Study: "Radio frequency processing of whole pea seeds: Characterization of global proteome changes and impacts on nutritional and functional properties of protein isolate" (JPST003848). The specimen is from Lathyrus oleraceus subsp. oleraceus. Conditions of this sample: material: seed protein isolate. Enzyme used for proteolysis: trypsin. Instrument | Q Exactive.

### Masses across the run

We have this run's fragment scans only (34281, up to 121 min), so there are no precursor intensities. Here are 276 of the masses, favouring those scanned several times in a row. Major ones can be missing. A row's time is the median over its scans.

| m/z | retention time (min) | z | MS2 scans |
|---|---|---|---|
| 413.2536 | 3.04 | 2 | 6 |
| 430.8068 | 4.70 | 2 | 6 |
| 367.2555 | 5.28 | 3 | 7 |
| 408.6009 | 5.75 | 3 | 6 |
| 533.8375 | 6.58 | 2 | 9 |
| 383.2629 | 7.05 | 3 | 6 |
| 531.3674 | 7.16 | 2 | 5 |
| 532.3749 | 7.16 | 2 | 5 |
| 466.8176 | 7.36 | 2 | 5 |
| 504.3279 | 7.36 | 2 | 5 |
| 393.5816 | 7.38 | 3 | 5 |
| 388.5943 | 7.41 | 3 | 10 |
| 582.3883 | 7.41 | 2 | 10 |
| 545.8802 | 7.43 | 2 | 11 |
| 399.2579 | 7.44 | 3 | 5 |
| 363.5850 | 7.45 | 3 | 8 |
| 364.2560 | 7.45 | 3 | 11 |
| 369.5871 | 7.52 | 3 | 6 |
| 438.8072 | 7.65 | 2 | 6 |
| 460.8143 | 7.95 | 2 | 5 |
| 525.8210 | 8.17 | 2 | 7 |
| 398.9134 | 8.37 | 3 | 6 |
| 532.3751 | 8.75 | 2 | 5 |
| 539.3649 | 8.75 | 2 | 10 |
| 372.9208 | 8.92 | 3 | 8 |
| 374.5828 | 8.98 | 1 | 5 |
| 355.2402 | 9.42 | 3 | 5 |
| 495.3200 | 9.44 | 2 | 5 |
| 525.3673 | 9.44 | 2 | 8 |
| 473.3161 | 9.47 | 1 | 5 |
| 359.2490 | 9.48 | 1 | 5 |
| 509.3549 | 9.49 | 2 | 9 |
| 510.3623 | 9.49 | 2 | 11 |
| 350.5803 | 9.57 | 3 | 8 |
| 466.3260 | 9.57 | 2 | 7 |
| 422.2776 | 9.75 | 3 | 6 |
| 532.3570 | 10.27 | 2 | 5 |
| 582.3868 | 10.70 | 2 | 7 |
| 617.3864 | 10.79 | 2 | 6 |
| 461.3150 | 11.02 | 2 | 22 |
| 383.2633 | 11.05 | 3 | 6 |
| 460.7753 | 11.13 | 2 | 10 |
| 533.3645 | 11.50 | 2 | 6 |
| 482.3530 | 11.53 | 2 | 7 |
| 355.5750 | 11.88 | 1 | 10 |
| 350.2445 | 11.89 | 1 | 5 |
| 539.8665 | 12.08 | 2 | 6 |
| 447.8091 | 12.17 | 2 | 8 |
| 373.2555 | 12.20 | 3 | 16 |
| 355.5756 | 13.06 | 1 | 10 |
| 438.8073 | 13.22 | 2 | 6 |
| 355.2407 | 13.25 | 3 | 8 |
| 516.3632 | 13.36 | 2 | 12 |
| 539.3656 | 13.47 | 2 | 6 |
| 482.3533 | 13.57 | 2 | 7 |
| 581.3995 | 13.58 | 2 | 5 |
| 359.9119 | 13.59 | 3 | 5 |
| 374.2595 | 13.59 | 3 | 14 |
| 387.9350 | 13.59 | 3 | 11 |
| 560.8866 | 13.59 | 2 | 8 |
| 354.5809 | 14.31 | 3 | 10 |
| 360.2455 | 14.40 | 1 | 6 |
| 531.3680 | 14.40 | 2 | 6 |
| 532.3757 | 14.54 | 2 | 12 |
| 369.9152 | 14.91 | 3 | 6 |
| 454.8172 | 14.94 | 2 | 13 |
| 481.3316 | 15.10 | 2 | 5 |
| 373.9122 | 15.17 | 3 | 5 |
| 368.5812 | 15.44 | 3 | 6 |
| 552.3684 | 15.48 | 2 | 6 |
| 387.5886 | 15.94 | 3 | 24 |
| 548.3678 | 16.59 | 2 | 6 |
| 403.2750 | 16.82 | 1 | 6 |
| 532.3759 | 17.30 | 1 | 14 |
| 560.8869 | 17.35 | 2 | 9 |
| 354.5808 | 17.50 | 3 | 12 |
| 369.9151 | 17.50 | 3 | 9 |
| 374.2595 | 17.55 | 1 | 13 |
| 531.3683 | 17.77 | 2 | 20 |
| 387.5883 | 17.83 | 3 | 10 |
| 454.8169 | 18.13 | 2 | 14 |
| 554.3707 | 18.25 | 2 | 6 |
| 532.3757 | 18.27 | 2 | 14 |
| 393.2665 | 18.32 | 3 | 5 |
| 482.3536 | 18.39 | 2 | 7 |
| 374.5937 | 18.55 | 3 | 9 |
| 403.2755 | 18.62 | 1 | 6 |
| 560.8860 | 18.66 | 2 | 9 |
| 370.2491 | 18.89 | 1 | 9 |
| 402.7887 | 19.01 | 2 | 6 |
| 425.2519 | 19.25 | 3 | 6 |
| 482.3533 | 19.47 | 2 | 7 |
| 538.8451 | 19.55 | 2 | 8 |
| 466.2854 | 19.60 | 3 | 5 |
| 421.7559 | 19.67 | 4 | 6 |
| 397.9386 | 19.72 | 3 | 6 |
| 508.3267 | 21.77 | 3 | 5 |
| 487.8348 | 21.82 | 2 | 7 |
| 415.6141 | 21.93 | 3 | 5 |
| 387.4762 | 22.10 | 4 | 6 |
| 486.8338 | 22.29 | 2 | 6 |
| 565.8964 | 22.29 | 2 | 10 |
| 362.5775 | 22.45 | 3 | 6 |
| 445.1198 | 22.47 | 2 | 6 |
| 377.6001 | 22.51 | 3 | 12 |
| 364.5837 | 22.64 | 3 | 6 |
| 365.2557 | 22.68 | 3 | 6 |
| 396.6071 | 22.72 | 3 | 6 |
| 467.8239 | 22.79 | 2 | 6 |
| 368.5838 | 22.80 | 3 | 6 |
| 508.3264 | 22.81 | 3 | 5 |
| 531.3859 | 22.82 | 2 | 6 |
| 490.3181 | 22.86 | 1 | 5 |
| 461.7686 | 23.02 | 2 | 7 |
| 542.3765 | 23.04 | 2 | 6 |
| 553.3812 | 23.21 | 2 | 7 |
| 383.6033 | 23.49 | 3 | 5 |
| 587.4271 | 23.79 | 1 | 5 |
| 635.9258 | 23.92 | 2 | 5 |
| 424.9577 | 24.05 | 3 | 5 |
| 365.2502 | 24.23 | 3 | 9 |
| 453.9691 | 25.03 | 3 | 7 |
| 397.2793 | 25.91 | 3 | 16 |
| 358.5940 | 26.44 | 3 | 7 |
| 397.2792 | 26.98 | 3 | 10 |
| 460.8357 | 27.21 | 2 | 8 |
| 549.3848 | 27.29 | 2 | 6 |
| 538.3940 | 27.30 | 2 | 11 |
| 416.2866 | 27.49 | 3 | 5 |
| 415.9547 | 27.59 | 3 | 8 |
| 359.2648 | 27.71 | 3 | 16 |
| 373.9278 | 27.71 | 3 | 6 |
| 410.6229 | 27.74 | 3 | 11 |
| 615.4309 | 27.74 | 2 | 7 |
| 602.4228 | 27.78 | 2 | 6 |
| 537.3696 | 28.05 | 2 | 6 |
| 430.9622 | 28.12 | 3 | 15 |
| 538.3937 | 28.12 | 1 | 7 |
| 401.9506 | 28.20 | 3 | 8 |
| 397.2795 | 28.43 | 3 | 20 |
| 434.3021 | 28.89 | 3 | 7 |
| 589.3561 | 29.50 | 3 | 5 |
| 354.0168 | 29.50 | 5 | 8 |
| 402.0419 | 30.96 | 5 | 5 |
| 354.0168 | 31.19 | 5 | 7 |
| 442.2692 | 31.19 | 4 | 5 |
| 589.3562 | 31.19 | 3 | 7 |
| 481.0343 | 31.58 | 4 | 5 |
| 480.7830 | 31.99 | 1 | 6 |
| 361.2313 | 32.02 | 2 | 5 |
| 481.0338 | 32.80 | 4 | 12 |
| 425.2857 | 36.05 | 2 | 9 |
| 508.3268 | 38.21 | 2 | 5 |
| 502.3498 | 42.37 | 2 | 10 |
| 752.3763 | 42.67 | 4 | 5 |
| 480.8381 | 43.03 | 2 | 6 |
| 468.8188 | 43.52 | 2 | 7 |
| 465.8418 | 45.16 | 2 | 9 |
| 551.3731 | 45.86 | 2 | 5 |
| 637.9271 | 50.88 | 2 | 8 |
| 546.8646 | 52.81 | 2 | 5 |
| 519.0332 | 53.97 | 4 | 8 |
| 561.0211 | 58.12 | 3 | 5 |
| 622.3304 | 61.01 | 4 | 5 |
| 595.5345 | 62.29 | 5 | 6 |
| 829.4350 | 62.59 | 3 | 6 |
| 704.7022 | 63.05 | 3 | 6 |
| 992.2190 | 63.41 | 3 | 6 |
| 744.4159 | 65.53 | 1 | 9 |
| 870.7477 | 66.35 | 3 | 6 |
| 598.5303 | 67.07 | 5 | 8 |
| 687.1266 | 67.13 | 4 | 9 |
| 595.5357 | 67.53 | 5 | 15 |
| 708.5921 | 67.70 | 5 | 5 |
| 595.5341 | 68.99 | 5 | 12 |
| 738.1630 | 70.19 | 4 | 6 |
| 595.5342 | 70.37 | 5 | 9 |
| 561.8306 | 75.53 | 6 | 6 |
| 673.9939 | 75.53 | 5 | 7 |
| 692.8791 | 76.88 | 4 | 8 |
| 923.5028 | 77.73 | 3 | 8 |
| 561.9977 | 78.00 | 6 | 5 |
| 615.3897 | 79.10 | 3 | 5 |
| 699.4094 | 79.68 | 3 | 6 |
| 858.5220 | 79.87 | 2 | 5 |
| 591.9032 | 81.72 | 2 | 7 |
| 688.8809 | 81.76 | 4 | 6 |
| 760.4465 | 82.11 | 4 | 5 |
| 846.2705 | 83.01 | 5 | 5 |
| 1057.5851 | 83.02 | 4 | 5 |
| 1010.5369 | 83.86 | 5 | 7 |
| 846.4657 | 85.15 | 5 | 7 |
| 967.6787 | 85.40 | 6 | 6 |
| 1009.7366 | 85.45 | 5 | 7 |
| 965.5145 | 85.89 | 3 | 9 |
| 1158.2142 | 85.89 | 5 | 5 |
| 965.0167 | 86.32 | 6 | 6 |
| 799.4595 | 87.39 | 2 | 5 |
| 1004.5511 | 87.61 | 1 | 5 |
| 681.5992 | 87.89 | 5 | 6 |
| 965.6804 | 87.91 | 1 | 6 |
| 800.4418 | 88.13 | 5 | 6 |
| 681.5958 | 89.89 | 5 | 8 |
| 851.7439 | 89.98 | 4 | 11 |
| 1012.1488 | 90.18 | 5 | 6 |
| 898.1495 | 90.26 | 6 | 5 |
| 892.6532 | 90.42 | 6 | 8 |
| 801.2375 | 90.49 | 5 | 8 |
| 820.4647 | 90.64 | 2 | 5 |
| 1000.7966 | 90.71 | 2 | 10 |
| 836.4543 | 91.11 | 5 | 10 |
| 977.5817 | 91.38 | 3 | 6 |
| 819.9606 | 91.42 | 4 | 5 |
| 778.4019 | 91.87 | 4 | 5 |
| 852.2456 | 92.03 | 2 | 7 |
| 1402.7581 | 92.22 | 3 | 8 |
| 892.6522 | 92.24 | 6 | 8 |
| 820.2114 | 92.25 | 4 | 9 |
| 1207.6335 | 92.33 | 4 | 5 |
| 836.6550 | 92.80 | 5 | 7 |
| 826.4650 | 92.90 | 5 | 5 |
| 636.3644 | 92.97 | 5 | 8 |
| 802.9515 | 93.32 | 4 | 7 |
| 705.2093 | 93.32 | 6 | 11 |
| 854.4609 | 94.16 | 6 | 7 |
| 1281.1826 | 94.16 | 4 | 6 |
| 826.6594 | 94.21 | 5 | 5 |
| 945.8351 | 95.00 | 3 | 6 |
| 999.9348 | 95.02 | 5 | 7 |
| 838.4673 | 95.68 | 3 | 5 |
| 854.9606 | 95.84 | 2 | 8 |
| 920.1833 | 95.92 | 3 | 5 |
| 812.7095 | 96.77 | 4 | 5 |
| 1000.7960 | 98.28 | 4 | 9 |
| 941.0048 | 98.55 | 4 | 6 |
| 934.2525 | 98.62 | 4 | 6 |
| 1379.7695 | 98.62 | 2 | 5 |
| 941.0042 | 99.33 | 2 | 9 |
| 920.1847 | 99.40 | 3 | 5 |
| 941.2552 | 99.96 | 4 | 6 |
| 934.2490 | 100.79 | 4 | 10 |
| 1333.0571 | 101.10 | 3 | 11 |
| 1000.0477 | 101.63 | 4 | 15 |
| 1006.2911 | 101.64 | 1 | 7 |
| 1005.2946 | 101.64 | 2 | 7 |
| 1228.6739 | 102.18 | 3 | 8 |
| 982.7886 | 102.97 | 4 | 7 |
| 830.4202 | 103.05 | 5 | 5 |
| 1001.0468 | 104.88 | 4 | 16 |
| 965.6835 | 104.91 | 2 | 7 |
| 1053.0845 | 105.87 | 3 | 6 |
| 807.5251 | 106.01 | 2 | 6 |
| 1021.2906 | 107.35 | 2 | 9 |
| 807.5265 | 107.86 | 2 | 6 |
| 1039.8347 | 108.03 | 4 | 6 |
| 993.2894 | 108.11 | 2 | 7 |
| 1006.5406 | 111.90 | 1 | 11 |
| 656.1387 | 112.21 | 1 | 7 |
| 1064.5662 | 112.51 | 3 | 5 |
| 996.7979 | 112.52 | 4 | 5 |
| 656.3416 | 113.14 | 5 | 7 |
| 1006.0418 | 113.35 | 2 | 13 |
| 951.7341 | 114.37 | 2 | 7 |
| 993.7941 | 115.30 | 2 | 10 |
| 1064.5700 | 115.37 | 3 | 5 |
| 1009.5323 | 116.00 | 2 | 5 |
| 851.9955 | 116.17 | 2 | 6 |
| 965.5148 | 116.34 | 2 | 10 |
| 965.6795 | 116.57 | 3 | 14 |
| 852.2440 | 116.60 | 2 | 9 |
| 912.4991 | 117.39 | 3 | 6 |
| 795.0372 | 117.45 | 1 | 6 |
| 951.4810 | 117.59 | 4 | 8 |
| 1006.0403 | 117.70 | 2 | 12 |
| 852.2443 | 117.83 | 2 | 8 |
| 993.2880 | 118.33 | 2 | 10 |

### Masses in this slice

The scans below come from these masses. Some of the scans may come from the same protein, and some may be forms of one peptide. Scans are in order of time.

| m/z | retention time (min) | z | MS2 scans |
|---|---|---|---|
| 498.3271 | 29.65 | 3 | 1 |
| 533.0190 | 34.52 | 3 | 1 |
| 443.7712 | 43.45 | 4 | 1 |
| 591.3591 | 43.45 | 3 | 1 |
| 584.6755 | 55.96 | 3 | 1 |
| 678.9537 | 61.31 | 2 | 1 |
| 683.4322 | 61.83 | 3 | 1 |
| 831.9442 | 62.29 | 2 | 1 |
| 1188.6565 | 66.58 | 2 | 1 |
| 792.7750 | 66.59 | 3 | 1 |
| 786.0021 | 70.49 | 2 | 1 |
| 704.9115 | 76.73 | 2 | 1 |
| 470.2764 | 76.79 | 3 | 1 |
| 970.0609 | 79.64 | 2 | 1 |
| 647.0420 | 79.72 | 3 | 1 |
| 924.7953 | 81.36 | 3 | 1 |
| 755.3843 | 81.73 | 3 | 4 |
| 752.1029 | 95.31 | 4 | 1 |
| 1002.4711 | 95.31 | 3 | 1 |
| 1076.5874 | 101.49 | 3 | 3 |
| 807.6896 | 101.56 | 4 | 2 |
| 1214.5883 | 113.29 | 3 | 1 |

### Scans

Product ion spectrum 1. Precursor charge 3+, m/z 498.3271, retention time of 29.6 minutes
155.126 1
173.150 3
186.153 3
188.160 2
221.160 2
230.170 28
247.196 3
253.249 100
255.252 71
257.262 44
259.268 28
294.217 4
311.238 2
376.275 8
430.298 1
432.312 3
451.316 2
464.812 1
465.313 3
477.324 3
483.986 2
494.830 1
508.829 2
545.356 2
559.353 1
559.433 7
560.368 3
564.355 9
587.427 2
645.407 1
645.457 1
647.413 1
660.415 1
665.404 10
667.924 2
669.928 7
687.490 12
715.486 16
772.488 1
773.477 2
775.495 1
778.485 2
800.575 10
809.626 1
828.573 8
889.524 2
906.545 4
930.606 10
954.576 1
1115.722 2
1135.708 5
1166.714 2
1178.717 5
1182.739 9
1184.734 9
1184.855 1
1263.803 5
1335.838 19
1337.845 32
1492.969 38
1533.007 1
Fragment annotation:
ion	m/z
y1	376.28
y2	477.32
y3	564.36
y4	665.40
y5	778.49
y6	906.55
b1	587.43
b1²⁺	294.22
b2	715.49
b3	828.57
b4²⁺	465.31
b5²⁺	508.83
b6²⁺	559.35
y6-NH3	889.52
a1	559.43
a2	687.49
a3	800.58
precursor	1492.97
intact tag	230.17
Sequence: [+229.1629]-K[+229.1629]QLTSTK[+229.1629]
P(correct): 0.99
Other candidates: nothing close
Protein: 5-methyltetrahydropteroyltriglutamate--homocysteine S-methyltransferase (KIW84_053235, A0A9D4WS68)

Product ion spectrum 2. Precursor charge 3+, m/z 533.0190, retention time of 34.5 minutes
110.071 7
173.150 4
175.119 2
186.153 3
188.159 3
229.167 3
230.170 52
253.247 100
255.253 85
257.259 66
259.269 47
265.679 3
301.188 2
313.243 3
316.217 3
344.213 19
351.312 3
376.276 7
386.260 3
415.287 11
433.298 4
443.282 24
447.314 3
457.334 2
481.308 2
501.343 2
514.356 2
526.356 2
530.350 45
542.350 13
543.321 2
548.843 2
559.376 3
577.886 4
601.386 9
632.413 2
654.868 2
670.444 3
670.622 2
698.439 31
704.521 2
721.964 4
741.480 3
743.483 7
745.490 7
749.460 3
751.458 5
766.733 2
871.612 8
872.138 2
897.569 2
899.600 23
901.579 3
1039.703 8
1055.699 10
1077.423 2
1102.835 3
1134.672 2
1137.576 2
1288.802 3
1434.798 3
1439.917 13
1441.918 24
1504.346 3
Fragment annotation:
ion	m/z
y1	376.28
y2	433.30
y3	530.35
y3²⁺	265.68
y4	601.39
y5	698.44
y6	1055.70
y7²⁺	577.89
b1	344.21
b2	443.28
b3	542.35
b4	899.60
a1	316.22
a2	415.29
a3	514.36
a4	871.61
K[+229.1629]PA internal	526.36
intact tag	230.17
Sequence: [+229.1629]-NVVK[+229.1629]PAPGK[+229.1629]
P(correct): 0.99
Other candidates: nothing close
Protein: DnaJ protein ERDJ3B (KIW84_030927, A0A9D5AZZ0)

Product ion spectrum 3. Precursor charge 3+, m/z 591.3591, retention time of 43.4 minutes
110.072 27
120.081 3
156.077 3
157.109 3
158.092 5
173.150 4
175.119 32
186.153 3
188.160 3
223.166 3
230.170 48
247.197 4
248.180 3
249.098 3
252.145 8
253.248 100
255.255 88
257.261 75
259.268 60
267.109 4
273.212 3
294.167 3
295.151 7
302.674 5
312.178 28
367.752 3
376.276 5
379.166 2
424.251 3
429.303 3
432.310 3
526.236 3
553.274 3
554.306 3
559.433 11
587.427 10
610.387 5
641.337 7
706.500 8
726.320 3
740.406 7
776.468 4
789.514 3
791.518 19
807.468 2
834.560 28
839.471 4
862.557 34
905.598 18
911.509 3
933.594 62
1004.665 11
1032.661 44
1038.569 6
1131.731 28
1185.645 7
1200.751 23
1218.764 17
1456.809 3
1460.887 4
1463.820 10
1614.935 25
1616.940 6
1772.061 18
Fragment annotation:
ion	m/z
y1	175.12
y2	312.18
y4	554.31
y5	641.34
y6	740.41
y7	839.47
y10	1038.57
y11	1185.65
b1	587.43
b2²⁺	367.75
b3	791.52
b4	862.56
b5	933.59
b6	1032.66
b7	1131.73
b8	1218.76
b10	1460.89
y1-H2O	157.11
y1-NH3	158.09
y2-H2O	294.17
y2-NH3	295.15
b8-H2O	1200.75
a1	559.43
a2	706.50
a4	834.56
a5	905.60
a6	1004.67
precursor	1772.06
EH-H2O internal	249.10
EH internal	267.11
imm. H	110.07
imm. F	120.08
intact tag	230.17
Sequence: [+229.1629]-K[+229.1629]FGAAVVSLEHR
P(correct): 0.99
Other candidates: nothing close
Protein: Serine protease eda2 (KIW84_042964, A0A9D4XE43)

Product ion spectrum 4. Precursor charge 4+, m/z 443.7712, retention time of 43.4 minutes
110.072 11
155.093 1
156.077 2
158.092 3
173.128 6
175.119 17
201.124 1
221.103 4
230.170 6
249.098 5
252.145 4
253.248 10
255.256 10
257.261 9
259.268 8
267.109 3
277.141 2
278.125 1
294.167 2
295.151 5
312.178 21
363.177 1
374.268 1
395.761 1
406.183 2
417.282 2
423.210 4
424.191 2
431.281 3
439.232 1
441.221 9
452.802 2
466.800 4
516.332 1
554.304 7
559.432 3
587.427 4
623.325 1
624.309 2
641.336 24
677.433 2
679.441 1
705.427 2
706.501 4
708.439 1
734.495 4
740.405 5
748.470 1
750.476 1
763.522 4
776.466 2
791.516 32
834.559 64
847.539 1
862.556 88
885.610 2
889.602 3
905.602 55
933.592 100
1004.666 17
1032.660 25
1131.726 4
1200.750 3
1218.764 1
Same neutral mass as scan 3, in a different charge state and at about the same time. Recurring here: that scan's b6, b7, b8, y1, y2, y4, y5 and y6.
Fragment annotation:
ion	m/z
y1	175.12
y2	312.18
y3	441.22
y4	554.30
y5	641.34
y6	740.41
b1	587.43
b2	734.50
b3	791.52
b4	862.56
b5	933.59
b6	1032.66
b7	1131.73
b8	1218.76
y1-NH3	158.09
y2-H2O	294.17
y2-NH3	295.15
y3-H2O	423.21
y3-NH3	424.19
y5-H2O	623.33
y5-NH3	624.31
b8-H2O	1200.75
a1	559.43
a2	706.50
a3	763.52
a4	834.56
a5	905.60
a6	1004.67
SL-CO internal	173.13
SL internal	201.12
EH-H2O internal	249.10
EH internal	267.11
imm. H	110.07
intact tag	230.17
Sequence: [+229.1629]-K[+229.1629]FGAAVVSLEHR
P(correct): 0.99
Other candidates: nothing close
Protein: Serine protease eda2 (KIW84_042964, A0A9D4XE43)

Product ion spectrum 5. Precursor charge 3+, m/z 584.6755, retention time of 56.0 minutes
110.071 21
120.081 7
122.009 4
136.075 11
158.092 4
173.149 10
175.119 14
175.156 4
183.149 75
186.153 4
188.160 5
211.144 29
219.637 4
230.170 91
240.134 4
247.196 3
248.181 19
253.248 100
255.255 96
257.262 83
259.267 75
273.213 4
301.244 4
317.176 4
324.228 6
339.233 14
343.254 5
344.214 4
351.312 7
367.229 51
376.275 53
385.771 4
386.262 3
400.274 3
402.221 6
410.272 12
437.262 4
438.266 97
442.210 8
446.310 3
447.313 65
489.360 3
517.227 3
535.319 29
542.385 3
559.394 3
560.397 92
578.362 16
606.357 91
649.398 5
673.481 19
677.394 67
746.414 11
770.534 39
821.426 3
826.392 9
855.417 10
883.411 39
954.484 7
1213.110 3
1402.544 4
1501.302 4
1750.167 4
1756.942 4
Fragment annotation:
ion	m/z
y1	376.28
y2	447.31
y3	560.40
y4	673.48
y5	770.53
y5²⁺	385.77
b1	367.23
b2	438.27
b2²⁺	219.64
b3	535.32
b4	606.36
b5	677.39
b6	826.39
b7	883.41
b7²⁺	442.21
y3-H2O	542.39
a1	339.23
a2	410.27
a4	578.36
a5	649.40
a7	855.42
PI-CO internal	183.15
PI internal	211.14
APA internal	240.13
PIL internal	324.23
imm. H	110.07
intact tag	230.17
Sequence: [+229.1629]-HAPAAC[+45.9877]GVPILAK[+229.1629]
P(correct): 0.90
Other candidates: nothing close
Protein: allantoinase (KIW84_015483, A0A9D5H0T8)

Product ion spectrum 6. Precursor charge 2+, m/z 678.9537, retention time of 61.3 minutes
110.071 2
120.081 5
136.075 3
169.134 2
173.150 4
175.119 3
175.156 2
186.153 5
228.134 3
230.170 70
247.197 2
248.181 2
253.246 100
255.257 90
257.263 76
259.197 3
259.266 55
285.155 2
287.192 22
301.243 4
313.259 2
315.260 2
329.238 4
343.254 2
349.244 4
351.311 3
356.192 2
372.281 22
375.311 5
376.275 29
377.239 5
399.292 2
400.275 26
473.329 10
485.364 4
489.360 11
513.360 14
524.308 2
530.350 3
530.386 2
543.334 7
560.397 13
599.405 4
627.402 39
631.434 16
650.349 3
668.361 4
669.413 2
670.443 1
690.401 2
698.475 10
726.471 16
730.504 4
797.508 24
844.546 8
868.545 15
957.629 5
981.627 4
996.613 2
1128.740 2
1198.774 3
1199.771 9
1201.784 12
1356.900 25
Fragment annotation:
ion	m/z
y1	376.28
y2	489.36
y3	560.40
y4	631.43
y5	730.50
y6	844.55
y7	957.63
b1	287.19
b2	400.28
b3	513.36
b4	627.40
b5	726.47
b6	797.51
b7	868.55
b8	981.63
a1	259.20
a2	372.28
a3	485.36
a4	599.41
a5	698.48
precursor-NH3²⁺	670.44
precursor	1356.90
NVA internal	285.16
NVAA internal	356.19
intact tag	230.17
Sequence: [+229.1629]-GILNVAAIK[+229.1629]
P(correct): 0.99
Other candidates: nothing close
Protein: RuBisCO large subunit-binding protein subunit alpha, chloroplastic (P08926)

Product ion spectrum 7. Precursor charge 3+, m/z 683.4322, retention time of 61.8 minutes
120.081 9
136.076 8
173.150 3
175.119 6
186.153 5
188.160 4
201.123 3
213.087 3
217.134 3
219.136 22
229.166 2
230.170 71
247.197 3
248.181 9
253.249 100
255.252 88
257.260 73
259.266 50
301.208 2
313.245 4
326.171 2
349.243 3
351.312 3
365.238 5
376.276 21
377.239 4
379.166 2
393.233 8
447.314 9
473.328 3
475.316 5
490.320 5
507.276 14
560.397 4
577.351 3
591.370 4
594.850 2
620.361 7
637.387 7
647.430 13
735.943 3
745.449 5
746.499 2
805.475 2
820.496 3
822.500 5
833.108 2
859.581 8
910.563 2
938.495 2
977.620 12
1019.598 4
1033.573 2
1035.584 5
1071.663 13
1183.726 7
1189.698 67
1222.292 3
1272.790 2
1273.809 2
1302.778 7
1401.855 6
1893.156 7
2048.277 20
Fragment annotation:
ion	m/z
y1	376.28
y2	447.31
y3	560.40
y4	647.43
y5	746.50
y6	859.58
y8	1071.66
b1	393.23
b2	507.28
b3	620.36
b4	977.62
b6	1189.70
b7	1302.78
b8	1401.86
b9-H2O²⁺	735.94
a1	365.24
precursor	2048.28
PDL internal	326.17
imm. Y	136.08
intact tag	230.17
Sequence: [+229.1629]-YNIK[+229.1629]PDLVSLAK[+229.1629]
P(correct): 0.99
Other candidates: nothing close
Protein: Gamma aminobutyrate transaminase 1 (KIW84_074104, A0A9D4VT89)

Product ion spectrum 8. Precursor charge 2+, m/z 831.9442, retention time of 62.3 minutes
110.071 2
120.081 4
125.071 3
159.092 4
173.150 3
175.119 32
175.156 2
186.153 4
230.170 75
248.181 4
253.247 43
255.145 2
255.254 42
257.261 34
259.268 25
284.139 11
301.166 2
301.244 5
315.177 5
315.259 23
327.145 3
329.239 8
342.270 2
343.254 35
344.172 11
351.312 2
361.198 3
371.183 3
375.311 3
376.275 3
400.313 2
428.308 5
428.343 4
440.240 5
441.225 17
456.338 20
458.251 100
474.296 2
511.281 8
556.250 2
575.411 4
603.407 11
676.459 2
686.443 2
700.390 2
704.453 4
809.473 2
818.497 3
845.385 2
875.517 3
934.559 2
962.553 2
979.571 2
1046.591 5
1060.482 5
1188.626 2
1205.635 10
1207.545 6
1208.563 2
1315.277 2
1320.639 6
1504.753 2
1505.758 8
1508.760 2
Fragment annotation:
ion	m/z
y1	175.12
y2	361.20
y3	458.25
y7	845.39
y9	1060.48
y10	1207.55
y11	1320.64
b1	343.25
b2	456.34
b3	603.41
b4	704.45
b5	818.50
b6	875.52
b7	962.55
b9	1205.64
y2-NH3	344.17
y3-H2O	440.24
y3-NH3	441.23
y4-NH3	556.25
b4-H2O	686.44
a1	315.26
a2	428.34
a3	575.41
a4	676.46
a7	934.56
PW internal	284.14
imm. F	120.08
imm. W	159.09
intact tag	230.17
Sequence: [+229.1629]-IIFTNGSQDPWR
P(correct): 0.99
Other candidates: nothing close
Protein: Serine protease eda2 (KIW84_042964, A0A9D4XE43)

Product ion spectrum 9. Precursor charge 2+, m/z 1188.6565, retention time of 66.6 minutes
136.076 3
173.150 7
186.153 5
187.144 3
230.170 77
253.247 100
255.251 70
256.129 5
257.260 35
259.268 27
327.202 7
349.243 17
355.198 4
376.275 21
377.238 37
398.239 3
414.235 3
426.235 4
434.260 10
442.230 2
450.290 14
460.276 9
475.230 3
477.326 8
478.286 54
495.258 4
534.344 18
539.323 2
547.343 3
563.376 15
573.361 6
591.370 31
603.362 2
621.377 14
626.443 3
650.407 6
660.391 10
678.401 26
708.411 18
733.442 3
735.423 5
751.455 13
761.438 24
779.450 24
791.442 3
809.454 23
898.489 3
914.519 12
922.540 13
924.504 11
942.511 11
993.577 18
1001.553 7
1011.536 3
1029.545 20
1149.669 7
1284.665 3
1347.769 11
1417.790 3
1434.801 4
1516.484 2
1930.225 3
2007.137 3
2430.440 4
Fragment annotation:
ion	m/z
y1	376.28
y2	477.33
y3	534.34
y4	621.38
y5	708.41
y6	809.45
y7	922.54
y8	993.58
y10	1149.67
y12	1347.77
y13	1434.80
b1	377.24
b2	478.29
b3	591.37
b4	678.40
b5	779.45
b6	942.51
b7	1029.55
b10	1284.67
y4-H2O	603.36
y6-H2O	791.44
b2-H2O	460.28
b3-H2O	573.36
b4-H2O	660.39
b5-H2O	761.44
b6-H2O	924.50
b7-H2O	1011.54
a1	349.24
a2	450.29
a3	563.38
a4	650.41
a5	751.46
a6	914.52
a7	1001.55
PTG internal	256.13
PTGV internal	355.20
PTGVA internal	426.24
PTGVAI internal	539.32
imm. Y	136.08
intact tag	230.17
Sequence: [+229.1629]-FTISTYSPTGVAITSSGTK[+229.1629]
P(correct): 0.99
Other candidates: nothing close
Protein: Outer plastidial membrane protein porin (POR1, P42054)

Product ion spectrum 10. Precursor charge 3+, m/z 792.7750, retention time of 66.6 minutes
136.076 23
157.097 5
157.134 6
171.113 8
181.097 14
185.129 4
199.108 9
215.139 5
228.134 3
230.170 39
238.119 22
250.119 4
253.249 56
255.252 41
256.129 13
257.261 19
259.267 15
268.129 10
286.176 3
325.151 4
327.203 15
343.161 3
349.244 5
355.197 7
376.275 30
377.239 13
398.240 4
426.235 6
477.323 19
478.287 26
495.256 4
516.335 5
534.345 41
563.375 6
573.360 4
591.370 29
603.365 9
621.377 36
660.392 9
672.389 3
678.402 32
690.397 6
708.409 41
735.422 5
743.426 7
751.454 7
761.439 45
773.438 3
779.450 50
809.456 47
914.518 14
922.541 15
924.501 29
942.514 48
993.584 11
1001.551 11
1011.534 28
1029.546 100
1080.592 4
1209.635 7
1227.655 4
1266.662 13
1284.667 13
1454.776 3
Same neutral mass as scan 9, at another charge and at about the same time. Recurring here: scan 9's y1, y2, y3, y4, y5, y6, y7 and y8.
Fragment annotation:
ion	m/z
y1	376.28
y2	477.32
y3	534.35
y4	621.38
y5	708.41
y6	809.46
y7	922.54
y8	993.58
b1	377.24
b2	478.29
b3	591.37
b4	678.40
b5	779.45
b6	942.51
b7	1029.55
b9	1227.66
b10	1284.67
b12	1454.78
y3-H2O	516.34
y4-H2O	603.37
y5-H2O	690.40
b3-H2O	573.36
b4-H2O	660.39
b5-H2O	761.44
b6-H2O	924.50
b7-H2O	1011.53
b9-H2O	1209.64
b10-H2O	1266.66
a1	349.24
a3	563.38
a5	751.45
a6	914.52
a7	1001.55
GV internal	157.10
AI-CO internal	157.13
VA internal	171.11
PT-H2O internal	181.10
AI internal	185.13
PT internal	199.11
TI internal	215.14
GVA internal	228.13
PTG-H2O internal	238.12
PTG internal	256.13
AIT internal	286.18
SPTG internal	343.16
PTGV internal	355.20
PTGVA internal	426.24
imm. Y	136.08
intact tag	230.17
Sequence: [+229.1629]-FTISTYSPTGVAITSSGTK[+229.1629]
P(correct): 0.99
Other candidates: nothing close
Protein: Outer plastidial membrane protein porin (POR1, P42054)

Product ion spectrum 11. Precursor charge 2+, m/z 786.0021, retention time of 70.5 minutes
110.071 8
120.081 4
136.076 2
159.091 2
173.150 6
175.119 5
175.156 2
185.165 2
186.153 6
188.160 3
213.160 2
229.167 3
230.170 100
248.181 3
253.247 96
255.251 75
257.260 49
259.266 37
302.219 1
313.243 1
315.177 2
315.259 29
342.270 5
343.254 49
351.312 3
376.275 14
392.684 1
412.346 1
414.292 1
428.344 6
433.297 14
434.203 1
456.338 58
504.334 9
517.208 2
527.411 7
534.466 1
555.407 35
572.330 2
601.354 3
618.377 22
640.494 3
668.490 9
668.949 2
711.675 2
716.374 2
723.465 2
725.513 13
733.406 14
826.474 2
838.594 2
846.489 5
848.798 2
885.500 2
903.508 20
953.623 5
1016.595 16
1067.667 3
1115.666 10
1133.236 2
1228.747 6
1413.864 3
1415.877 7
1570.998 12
Fragment annotation:
ion	m/z
y1	376.28
y2	433.30
y3	504.33
y4	618.38
y5	733.41
y6	846.49
y7	903.51
y8	1016.60
y9	1115.67
y10	1228.75
b1	343.25
b2	456.34
b3	555.41
b4	668.49
b5	725.51
b6	838.59
b7	953.62
b8	1067.67
y4-NH3	601.35
y5-NH3	716.37
y7-H2O	885.50
a1	315.26
a2	428.34
a3	527.41
a4	640.49
precursor	1571.00
LV-CO internal	185.17
LV internal	213.16
intact tag	230.17
Sequence: [+229.1629]-ILVLGLDNAGK[+229.1629]
P(correct): 0.99
Other candidates: nothing close
Protein: Arf GTPase arf1 (KIW84_040384, A0A9D4X564)

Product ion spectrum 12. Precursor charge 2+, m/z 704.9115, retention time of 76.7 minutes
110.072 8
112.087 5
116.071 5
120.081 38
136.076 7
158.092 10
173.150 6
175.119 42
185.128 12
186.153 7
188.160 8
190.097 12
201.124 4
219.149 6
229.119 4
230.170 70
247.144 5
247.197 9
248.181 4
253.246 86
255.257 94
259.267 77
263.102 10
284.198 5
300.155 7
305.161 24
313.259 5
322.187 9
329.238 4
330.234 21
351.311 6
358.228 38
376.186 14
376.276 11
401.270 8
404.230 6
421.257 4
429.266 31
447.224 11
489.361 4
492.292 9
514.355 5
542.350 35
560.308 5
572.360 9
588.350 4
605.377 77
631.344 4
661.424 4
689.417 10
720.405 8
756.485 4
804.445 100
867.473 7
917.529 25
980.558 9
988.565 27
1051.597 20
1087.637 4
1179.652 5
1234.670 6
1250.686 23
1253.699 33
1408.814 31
Fragment annotation:
ion	m/z
y1	175.12
y2	322.19
y3	421.26
y4	492.29
y5	605.38
y6	720.41
y7	867.47
y8	980.56
y9	1051.60
b1	358.23
b2	429.27
b3	542.35
b4	689.42
b5	804.45
b6	917.53
b7	988.57
b8	1087.64
y1-NH3	158.09
y2-NH3	305.16
y3-NH3	404.23
y5-NH3	588.35
a1	330.23
a2	401.27
a3	514.36
a4	661.42
precursor	1408.81
AL internal	185.13
DL-CO internal	201.12
VF-CO internal	219.15
DL internal	229.12
VF internal	247.14
FD internal	263.10
LAV internal	284.20
DLA internal	300.16
LFD internal	376.19
ALFD internal	447.22
imm. R-NH3	112.09
imm. F	120.08
intact tag	230.17
Sequence: [+229.1629]-QALFDLAVFR
P(correct): 0.99
Other candidates: nothing close
Protein: Serine protease eda2 (KIW84_042964, A0A9D4XE43)

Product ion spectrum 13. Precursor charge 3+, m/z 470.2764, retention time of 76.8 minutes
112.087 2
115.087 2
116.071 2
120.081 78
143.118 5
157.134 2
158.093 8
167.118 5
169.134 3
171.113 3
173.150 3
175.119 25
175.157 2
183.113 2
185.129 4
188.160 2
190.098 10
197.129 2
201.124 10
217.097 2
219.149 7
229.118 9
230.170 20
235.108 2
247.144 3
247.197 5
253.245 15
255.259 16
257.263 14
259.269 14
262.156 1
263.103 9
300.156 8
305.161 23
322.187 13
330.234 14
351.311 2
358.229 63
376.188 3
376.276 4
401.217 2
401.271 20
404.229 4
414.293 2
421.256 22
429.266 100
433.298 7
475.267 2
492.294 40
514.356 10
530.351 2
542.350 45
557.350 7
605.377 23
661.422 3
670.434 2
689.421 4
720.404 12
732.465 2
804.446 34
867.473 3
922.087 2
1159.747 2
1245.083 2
The same neutral mass as scan 12, in a different charge state and at about the same time. Recurring here: scan 12's b5, y1, y2, y3, y4, y5, y6 and y7.
Fragment annotation:
ion	m/z
y1	175.12
y2	322.19
y3	421.26
y4	492.29
y5	605.38
y6	720.40
y7	867.47
b1	358.23
b2	429.27
b3	542.35
b4	689.42
b5	804.45
y1-NH3	158.09
y2-NH3	305.16
y3-NH3	404.23
y4-NH3	475.27
a1	330.23
a2	401.27
a3	514.36
a4	661.42
AV-CO internal	143.12
AL-CO internal	157.13
AV internal	171.11
AL internal	185.13
DL-CO internal	201.12
VF-CO internal	219.15
DL internal	229.12
FD-CO internal	235.11
VF internal	247.14
FD internal	263.10
DLA internal	300.16
LFD internal	376.19
imm. R-NH3	112.09
imm. F	120.08
intact tag	230.17
Sequence: [+229.1629]-QALFDLAVFR
P(correct): 0.99
Other candidates: nothing close
Protein: Serine protease eda2 (KIW84_042964, A0A9D4XE43)

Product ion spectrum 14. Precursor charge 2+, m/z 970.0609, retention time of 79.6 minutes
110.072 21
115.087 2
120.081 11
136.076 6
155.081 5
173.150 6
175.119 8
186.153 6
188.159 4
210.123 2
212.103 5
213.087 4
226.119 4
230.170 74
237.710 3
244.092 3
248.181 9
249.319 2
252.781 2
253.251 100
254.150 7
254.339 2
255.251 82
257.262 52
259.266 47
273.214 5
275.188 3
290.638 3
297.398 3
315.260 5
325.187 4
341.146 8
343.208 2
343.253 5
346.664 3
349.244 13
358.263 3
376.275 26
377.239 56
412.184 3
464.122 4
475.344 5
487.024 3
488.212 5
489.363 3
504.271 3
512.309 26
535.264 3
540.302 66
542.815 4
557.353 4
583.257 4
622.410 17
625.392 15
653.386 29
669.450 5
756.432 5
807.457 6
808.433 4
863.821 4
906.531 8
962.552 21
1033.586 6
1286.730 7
Fragment annotation:
ion	m/z
y1	376.28
y2	475.34
y3	622.41
y6	962.55
y7	1033.59
y10	1286.73
b1	377.24
b2	540.30
b3	653.39
b5	807.46
b6	906.53
y1-H2O	358.26
a1	349.24
a2	512.31
a3	625.39
PGV internal	254.15
PGVA internal	325.19
PQD internal	341.15
APQD internal	412.18
PQDF internal	488.21
imm. F	120.08
imm. Y	136.08
intact tag	230.17
Sequence: [+229.1629]-FYLPGVAPQDFVK[+229.1629]
P(correct): 0.99
Other candidates: nothing close
Protein: Transmembrane 9 superfamily member (KIW84_051133, A0A9D5AD52)

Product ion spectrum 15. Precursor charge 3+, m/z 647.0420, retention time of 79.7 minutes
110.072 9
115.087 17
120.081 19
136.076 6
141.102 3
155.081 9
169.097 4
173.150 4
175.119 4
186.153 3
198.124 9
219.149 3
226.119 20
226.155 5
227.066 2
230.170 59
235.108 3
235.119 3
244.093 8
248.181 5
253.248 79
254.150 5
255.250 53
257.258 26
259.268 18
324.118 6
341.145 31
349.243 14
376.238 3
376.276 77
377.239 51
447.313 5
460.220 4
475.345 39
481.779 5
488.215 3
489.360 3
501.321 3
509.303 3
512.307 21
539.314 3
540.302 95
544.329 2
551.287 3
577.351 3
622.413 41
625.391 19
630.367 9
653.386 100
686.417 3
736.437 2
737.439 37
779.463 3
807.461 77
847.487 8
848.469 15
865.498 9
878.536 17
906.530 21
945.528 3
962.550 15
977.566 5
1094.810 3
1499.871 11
The same neutral mass as scan 14, in a different charge state and at about the same time. The peaks in common include that scan's b2, b3, b5, b6, y1, y2, y3 and y6.
Fragment annotation:
ion	m/z
y1	376.28
y2	475.35
y3	622.41
y4	737.44
y5	865.50
y6	962.55
y6²⁺	481.78
b1	377.24
b2	540.30
b3	653.39
b5	807.46
b6	906.53
b7	977.57
y5-H2O	847.49
y5-NH3	848.47
y6-NH3	945.53
a1	349.24
a2	512.31
a3	625.39
a5	779.46
a6	878.54
AP-CO internal	141.10
PG internal	155.08
AP internal	169.10
PQ-CO internal	198.12
PQ internal	226.12
QD internal	244.09
PGV internal	254.15
PQD internal	341.15
PQDF internal	488.22
imm. F	120.08
imm. Y	136.08
intact tag	230.17
Sequence: [+229.1629]-FYLPGVAPQDFVK[+229.1629]
P(correct): 0.99
Other candidates: nothing close
Protein: Transmembrane 9 superfamily member (KIW84_051133, A0A9D5AD52)

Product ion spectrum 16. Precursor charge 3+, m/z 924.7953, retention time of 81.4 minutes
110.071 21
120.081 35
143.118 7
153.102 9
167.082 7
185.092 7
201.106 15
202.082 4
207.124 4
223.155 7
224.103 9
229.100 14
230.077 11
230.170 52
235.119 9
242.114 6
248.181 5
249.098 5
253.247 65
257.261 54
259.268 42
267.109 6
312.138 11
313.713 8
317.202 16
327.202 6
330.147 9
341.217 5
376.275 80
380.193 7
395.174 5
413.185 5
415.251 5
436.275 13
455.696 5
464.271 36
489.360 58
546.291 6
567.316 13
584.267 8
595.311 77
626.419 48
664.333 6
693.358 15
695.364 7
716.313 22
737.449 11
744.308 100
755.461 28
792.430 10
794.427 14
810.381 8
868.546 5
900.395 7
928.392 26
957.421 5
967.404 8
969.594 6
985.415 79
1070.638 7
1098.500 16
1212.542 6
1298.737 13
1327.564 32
Fragment annotation:
ion	m/z
y1	376.28
y2	489.36
y3	626.42
y3²⁺	313.71
y4	755.46
y5	868.55
y6	969.59
y7	1070.64
y9	1298.74
b1	317.20
b2	464.27
b3	595.31
b4	744.31
b6	928.39
b7	985.42
b8	1098.50
b9	1212.54
b10	1327.56
y4-H2O	737.45
b7-H2O	967.40
a2	436.28
a3	567.32
a4	716.31
a6	900.40
a7	957.42
PS-H2O internal	167.08
PS internal	185.09
PM-CO internal	201.11
ND-CO internal	202.08
PSG-H2O internal	224.10
PM internal	229.10
ND internal	230.08
PSG internal	242.11
EH-H2O internal	249.10
EH internal	267.11
PMT-H2O internal	312.14
PMT internal	330.15
IEH internal	380.19
PSGIND internal	584.27
imm. H	110.07
imm. F	120.08
intact tag	230.17
Sequence: [+229.1629]-SFMC[+45.9877]PSGINDFPMTTIEHIK[+229.1629]
P(correct): 0.90
Other candidates: nothing close
Protein: allantoinase (KIW84_015483, A0A9D5H0T8)

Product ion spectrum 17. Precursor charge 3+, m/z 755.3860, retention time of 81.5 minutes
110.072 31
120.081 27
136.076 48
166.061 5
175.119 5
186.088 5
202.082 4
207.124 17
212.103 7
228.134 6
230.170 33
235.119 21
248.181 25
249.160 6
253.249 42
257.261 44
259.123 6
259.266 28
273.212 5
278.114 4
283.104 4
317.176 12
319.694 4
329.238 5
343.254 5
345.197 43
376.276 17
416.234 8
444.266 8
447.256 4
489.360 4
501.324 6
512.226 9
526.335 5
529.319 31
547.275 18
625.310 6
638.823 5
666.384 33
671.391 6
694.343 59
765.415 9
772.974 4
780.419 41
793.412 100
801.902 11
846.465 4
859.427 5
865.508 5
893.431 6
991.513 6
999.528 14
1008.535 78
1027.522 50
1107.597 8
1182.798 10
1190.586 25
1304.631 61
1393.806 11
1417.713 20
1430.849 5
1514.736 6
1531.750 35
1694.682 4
Fragment annotation: -
Sequence: none found

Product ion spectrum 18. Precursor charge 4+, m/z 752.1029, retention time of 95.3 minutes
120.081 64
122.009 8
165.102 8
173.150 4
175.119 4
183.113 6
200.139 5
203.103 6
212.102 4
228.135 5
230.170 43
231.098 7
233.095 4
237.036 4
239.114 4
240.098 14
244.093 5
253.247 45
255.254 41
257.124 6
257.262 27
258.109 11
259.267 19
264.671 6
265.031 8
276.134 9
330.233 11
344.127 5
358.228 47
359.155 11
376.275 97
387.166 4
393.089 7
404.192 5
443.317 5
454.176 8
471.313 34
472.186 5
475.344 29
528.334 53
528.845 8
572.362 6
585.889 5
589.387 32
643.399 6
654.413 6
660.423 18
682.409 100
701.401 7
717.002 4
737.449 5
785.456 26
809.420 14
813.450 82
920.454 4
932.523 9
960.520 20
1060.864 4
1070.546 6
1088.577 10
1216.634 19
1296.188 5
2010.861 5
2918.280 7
Fragment annotation:
ion	m/z
y1	376.28
y2	475.34
y3	589.39
y4	660.42
y5	809.42
b1	358.23
b2	471.31
b3	528.33
b5	682.41
b6	813.45
b7	960.52
b8	1088.58
b9	1216.63
y3-NH3	572.36
y4-NH3	643.40
y6-NH3	920.45
a1	330.23
a2	443.32
a5	654.41
a6	785.46
a7	932.52
QV-CO internal	200.14
TE-CO internal	203.10
GPG internal	212.10
QV internal	228.14
TE internal	231.10
MT internal	233.10
C[+45.9877]D-CO internal	237.04
EQ-H2O internal	240.10
DQ internal	244.09
QQ internal	257.12
EQ internal	258.11
C[+45.9877]D internal	265.03
FQ internal	276.13
TEQ internal	359.16
C[+45.9877]DQ internal	393.09
FQQ internal	404.19
imm. F	120.08
intact tag	230.17
Sequence: [+229.1629]-QIGPGMFQQMTEQVC[+45.9877]DQC[+45.9877]ANVK[+229.1629]
P(correct): 0.90
Other candidates: nothing close
Protein: DnaJ protein ERDJ3B (KIW84_030927, A0A9D5AZZ0)

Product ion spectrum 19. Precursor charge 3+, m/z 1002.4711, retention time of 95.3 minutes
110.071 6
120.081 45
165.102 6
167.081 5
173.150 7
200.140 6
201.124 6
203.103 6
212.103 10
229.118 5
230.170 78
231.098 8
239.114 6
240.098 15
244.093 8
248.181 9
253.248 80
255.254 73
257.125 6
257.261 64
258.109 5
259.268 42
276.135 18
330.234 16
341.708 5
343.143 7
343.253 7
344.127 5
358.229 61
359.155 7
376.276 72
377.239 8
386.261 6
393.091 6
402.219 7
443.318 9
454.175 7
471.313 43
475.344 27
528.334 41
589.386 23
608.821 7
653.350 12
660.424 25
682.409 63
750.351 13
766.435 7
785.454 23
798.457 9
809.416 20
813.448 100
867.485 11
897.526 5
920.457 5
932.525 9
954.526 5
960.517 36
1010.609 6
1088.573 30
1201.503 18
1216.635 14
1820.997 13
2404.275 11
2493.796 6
The same neutral mass as scan 18, at another charge and at about the same time. Shared peaks include scan 18's b7, b8, b9, y1, y2, y3, y4 and y5.
Fragment annotation:
ion	m/z
y1	376.28
y2	475.34
y3	589.39
y4	660.42
y5	809.42
y8	1201.50
b1	358.23
b2	471.31
b3	528.33
b5	682.41
b6	813.45
b7	960.52
b8	1088.57
b9	1216.64
y6-NH3	920.46
a1	330.23
a2	443.32
a6	785.45
a7	932.53
TE-CO internal	203.10
GPG internal	212.10
TE internal	231.10
EQ-H2O internal	240.10
DQ internal	244.09
QQ internal	257.13
EQ internal	258.11
FQ internal	276.14
GPGM internal	343.14
TEQ internal	359.16
C[+45.9877]DQ internal	393.09
imm. F	120.08
intact tag	230.17
Sequence: [+229.1629]-QIGPGMFQQMTEQVC[+45.9877]DQC[+45.9877]ANVK[+229.1629]
P(correct): 0.90
Other candidates: nothing close
Protein: DnaJ protein ERDJ3B (KIW84_030927, A0A9D5AZZ0)

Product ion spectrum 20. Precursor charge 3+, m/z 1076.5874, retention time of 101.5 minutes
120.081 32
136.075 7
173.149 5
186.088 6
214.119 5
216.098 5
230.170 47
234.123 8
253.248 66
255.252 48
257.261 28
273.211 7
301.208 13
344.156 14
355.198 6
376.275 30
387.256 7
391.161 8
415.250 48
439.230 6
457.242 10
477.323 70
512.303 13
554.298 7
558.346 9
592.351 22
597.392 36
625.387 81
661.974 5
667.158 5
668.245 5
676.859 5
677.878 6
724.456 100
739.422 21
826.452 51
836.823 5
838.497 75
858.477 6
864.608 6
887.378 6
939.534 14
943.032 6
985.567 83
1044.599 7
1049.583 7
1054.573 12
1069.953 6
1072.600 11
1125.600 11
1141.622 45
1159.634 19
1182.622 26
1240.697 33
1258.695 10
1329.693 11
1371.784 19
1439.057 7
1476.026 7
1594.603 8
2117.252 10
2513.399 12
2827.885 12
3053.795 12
Fragment annotation:
ion	m/z
y1	376.28
y2	477.32
y3	592.35
y4	739.42
y5	826.45
y6	939.53
y8	1125.60
y9	1182.62
y10	1329.69
b1	301.21
b2	415.25
b3	512.30
b4	625.39
b5	724.46
b6	838.50
b7	985.57
b8	1072.60
b9	1159.63
b10	1258.70
b11	1371.78
y8-H2O²⁺	554.30
b9-H2O	1141.62
b10-H2O	1240.70
a1	273.21
a2	387.26
a4	597.39
a8	1044.60
NA internal	186.09
VN internal	214.12
TN internal	216.10
GTNA internal	344.16
FGAD internal	391.16
imm. F	120.08
intact tag	230.17
Sequence: [+229.1629]-ANPIVNFSSVIGTNALAFGADISFDTK[+229.1629]
P(correct): 0.99
Other candidates: nothing close
Protein: Outer plastidial membrane protein porin (POR1, P42054)

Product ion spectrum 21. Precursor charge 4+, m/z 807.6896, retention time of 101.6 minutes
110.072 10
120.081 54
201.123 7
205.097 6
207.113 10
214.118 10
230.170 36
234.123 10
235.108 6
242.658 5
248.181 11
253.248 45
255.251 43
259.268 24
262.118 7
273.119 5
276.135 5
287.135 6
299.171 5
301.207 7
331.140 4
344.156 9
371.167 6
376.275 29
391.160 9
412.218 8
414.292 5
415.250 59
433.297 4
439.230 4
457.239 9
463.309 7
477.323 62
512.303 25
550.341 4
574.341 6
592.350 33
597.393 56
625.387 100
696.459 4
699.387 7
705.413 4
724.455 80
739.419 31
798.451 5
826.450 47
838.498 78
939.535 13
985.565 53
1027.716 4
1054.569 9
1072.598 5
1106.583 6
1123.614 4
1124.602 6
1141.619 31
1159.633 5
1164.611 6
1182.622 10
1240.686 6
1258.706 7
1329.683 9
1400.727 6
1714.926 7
Same neutral mass as scan 20, at another charge and at about the same time. Recurring here: scan 20's y1, y2, y3, y4, y5, y6, y9 and y10.
Fragment annotation:
ion	m/z
y1	376.28
y2	477.32
y3	592.35
y4	739.42
y5	826.45
y6	939.54
y7	1054.57
y9	1182.62
y10	1329.68
y11	1400.73
b1	301.21
b2	415.25
b3	512.30
b4	625.39
b5	724.46
b6	838.50
b7	985.57
b8	1072.60
b9	1159.63
b10	1258.71
b15	1714.93
y3-H2O	574.34
y9-H2O	1164.61
b9-H2O	1141.62
b10-H2O	1240.69
a4	597.39
a5	696.46
IS internal	201.12
FG internal	205.10
FS-CO internal	207.11
VN internal	214.12
NF-CO internal	234.12
FS internal	235.11
NF internal	262.12
GTN internal	273.12
AFG internal	276.14
TNA internal	287.14
NAL internal	299.17
GTNA internal	344.16
FGAD internal	391.16
imm. F	120.08
intact tag	230.17
Sequence: [+229.1629]-ANPIVNFSSVIGTNALAFGADISFDTK[+229.1629]
P(correct): 0.99
Other candidates: nothing close
Protein: Outer plastidial membrane protein porin (POR1, P42054)

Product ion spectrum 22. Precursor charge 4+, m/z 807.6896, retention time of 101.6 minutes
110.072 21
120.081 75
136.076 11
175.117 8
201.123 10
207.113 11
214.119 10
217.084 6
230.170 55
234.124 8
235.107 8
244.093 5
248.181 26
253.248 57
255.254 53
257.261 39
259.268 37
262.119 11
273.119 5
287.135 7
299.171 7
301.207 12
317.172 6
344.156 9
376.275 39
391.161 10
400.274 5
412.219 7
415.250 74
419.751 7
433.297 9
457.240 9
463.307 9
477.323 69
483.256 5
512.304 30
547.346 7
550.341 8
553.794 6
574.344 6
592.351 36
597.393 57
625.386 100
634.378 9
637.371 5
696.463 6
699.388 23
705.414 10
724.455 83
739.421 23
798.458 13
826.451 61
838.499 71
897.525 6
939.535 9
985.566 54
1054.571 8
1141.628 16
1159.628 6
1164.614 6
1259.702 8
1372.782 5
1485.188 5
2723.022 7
The same precursor as scan 21 and at about the same time. Shared peaks include that scan's b9, y1, y2, y3, y4, y5, y6 and y7.
Fragment annotation:
ion	m/z
y1	376.28
y2	477.32
y3	592.35
y4	739.42
y5	826.45
y6	939.54
y7	1054.57
b1	301.21
b2	415.25
b3	512.30
b4	625.39
b5	724.46
b6	838.50
b7	985.57
b9	1159.63
y3-H2O	574.34
y9-H2O	1164.61
b9-H2O	1141.63
a4	597.39
a5	696.46
IS internal	201.12
FS-CO internal	207.11
VN internal	214.12
DT internal	217.08
NF-CO internal	234.12
FS internal	235.11
GAD internal	244.09
NF internal	262.12
GTN internal	273.12
TNA internal	287.14
NAL internal	299.17
GTNA internal	344.16
FGAD internal	391.16
imm. F	120.08
intact tag	230.17
Sequence: [+229.1629]-ANPIVNFSSVIGTNALAFGADISFDTK[+229.1629]
P(correct): 0.99
Other candidates: nothing close
Protein: Outer plastidial membrane protein porin (POR1, P42054)

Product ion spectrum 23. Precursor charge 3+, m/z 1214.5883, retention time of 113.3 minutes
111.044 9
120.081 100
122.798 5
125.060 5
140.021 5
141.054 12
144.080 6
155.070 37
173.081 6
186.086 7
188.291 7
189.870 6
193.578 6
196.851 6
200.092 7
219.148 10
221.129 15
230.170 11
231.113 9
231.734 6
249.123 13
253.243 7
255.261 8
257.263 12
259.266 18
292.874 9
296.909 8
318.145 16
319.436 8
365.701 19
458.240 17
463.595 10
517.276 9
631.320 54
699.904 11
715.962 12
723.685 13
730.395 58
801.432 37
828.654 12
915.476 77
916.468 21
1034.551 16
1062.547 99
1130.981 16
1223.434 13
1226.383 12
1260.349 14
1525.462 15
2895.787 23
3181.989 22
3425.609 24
Fragment annotation: -
Sequence: no confident match

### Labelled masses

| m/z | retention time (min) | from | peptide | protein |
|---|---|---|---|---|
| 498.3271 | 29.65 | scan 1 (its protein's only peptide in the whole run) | [+229.1629]-K[+229.1629]QLTSTK[+229.1629] | 5-methyltetrahydropteroyltriglutamate--homocysteine S-methyltransferase (A0A9D4WS68) (rests on one peptide) |
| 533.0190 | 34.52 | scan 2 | [+229.1629]-NVVK[+229.1629]PAPGK[+229.1629] | DnaJ protein ERDJ3B (A0A9D5AZZ0) |
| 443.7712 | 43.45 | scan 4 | [+229.1629]-K[+229.1629]FGAAVVSLEHR | Serine protease eda2 (A0A9D4XE43) |
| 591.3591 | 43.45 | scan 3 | [+229.1629]-K[+229.1629]FGAAVVSLEHR | Serine protease eda2 (A0A9D4XE43) |
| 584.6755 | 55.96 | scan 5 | [+229.1629]-HAPAAC[+45.9877]GVPILAK[+229.1629] | allantoinase (A0A9D5H0T8) |
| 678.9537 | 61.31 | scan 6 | [+229.1629]-GILNVAAIK[+229.1629] | RuBisCO large subunit-binding protein subunit alpha, chloroplastic (P08926) |
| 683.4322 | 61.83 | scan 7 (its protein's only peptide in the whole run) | [+229.1629]-YNIK[+229.1629]PDLVSLAK[+229.1629] | Gamma aminobutyrate transaminase 1 (A0A9D4VT89) (rests on one peptide) |
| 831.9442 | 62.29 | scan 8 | [+229.1629]-IIFTNGSQDPWR | Serine protease eda2 (A0A9D4XE43) |
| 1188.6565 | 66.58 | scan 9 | [+229.1629]-FTISTYSPTGVAITSSGTK[+229.1629] | POR1 |
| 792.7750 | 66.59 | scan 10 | [+229.1629]-FTISTYSPTGVAITSSGTK[+229.1629] | POR1 |
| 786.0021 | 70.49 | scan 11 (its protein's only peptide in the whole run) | [+229.1629]-ILVLGLDNAGK[+229.1629] | Arf GTPase arf1 (A0A9D4X564) (rests on one peptide) |
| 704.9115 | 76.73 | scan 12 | [+229.1629]-QALFDLAVFR | Serine protease eda2 (A0A9D4XE43) |
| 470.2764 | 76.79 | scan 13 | [+229.1629]-QALFDLAVFR | Serine protease eda2 (A0A9D4XE43) |
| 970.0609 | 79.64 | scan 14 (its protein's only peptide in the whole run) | [+229.1629]-FYLPGVAPQDFVK[+229.1629] | Transmembrane 9 superfamily member (A0A9D5AD52) (rests on one peptide) |
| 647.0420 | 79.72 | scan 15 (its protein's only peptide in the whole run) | [+229.1629]-FYLPGVAPQDFVK[+229.1629] | Transmembrane 9 superfamily member (A0A9D5AD52) (rests on one peptide) |
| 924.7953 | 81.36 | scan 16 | [+229.1629]-SFMC[+45.9877]PSGINDFPMTTIEHIK[+229.1629] | allantoinase (A0A9D5H0T8) |
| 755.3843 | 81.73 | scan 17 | no label | - |
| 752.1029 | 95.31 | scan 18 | [+229.1629]-QIGPGMFQQMTEQVC[+45.9877]DQC[+45.9877]ANVK[+229.1629] | DnaJ protein ERDJ3B (A0A9D5AZZ0) |
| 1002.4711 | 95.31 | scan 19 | [+229.1629]-QIGPGMFQQMTEQVC[+45.9877]DQC[+45.9877]ANVK[+229.1629] | DnaJ protein ERDJ3B (A0A9D5AZZ0) |
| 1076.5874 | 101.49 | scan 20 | [+229.1629]-ANPIVNFSSVIGTNALAFGADISFDTK[+229.1629] | POR1 |
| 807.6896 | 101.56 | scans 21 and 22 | [+229.1629]-ANPIVNFSSVIGTNALAFGADISFDTK[+229.1629] | POR1 |
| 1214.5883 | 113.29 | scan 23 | no label | - |

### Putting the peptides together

- Scans 2, 18 and 19: 2 peptides of DnaJ protein ERDJ3B (KIW84_030927, A0A9D5AZZ0). These scans cover residues 159-167 and 180-201 of its 343 residues.
- Scans 3, 4, 8, 12 and 13: 3 peptides of Serine protease eda2 (KIW84_042964, A0A9D4XE43). These scans cover residues 107-118, 141-150 and 400-411 of its 487 residues.
- Scans 5 and 16: 2 peptides of allantoinase (KIW84_015483, A0A9D5H0T8). These scans cover residues 200-219 and 499-511 of its 511 residues.
- Scans 9, 10, 20, 21 and 22: 2 peptides of Outer plastidial membrane protein porin (POR1, P42054). These scans cover residues 29-47 and 125-151 of its 276 residues.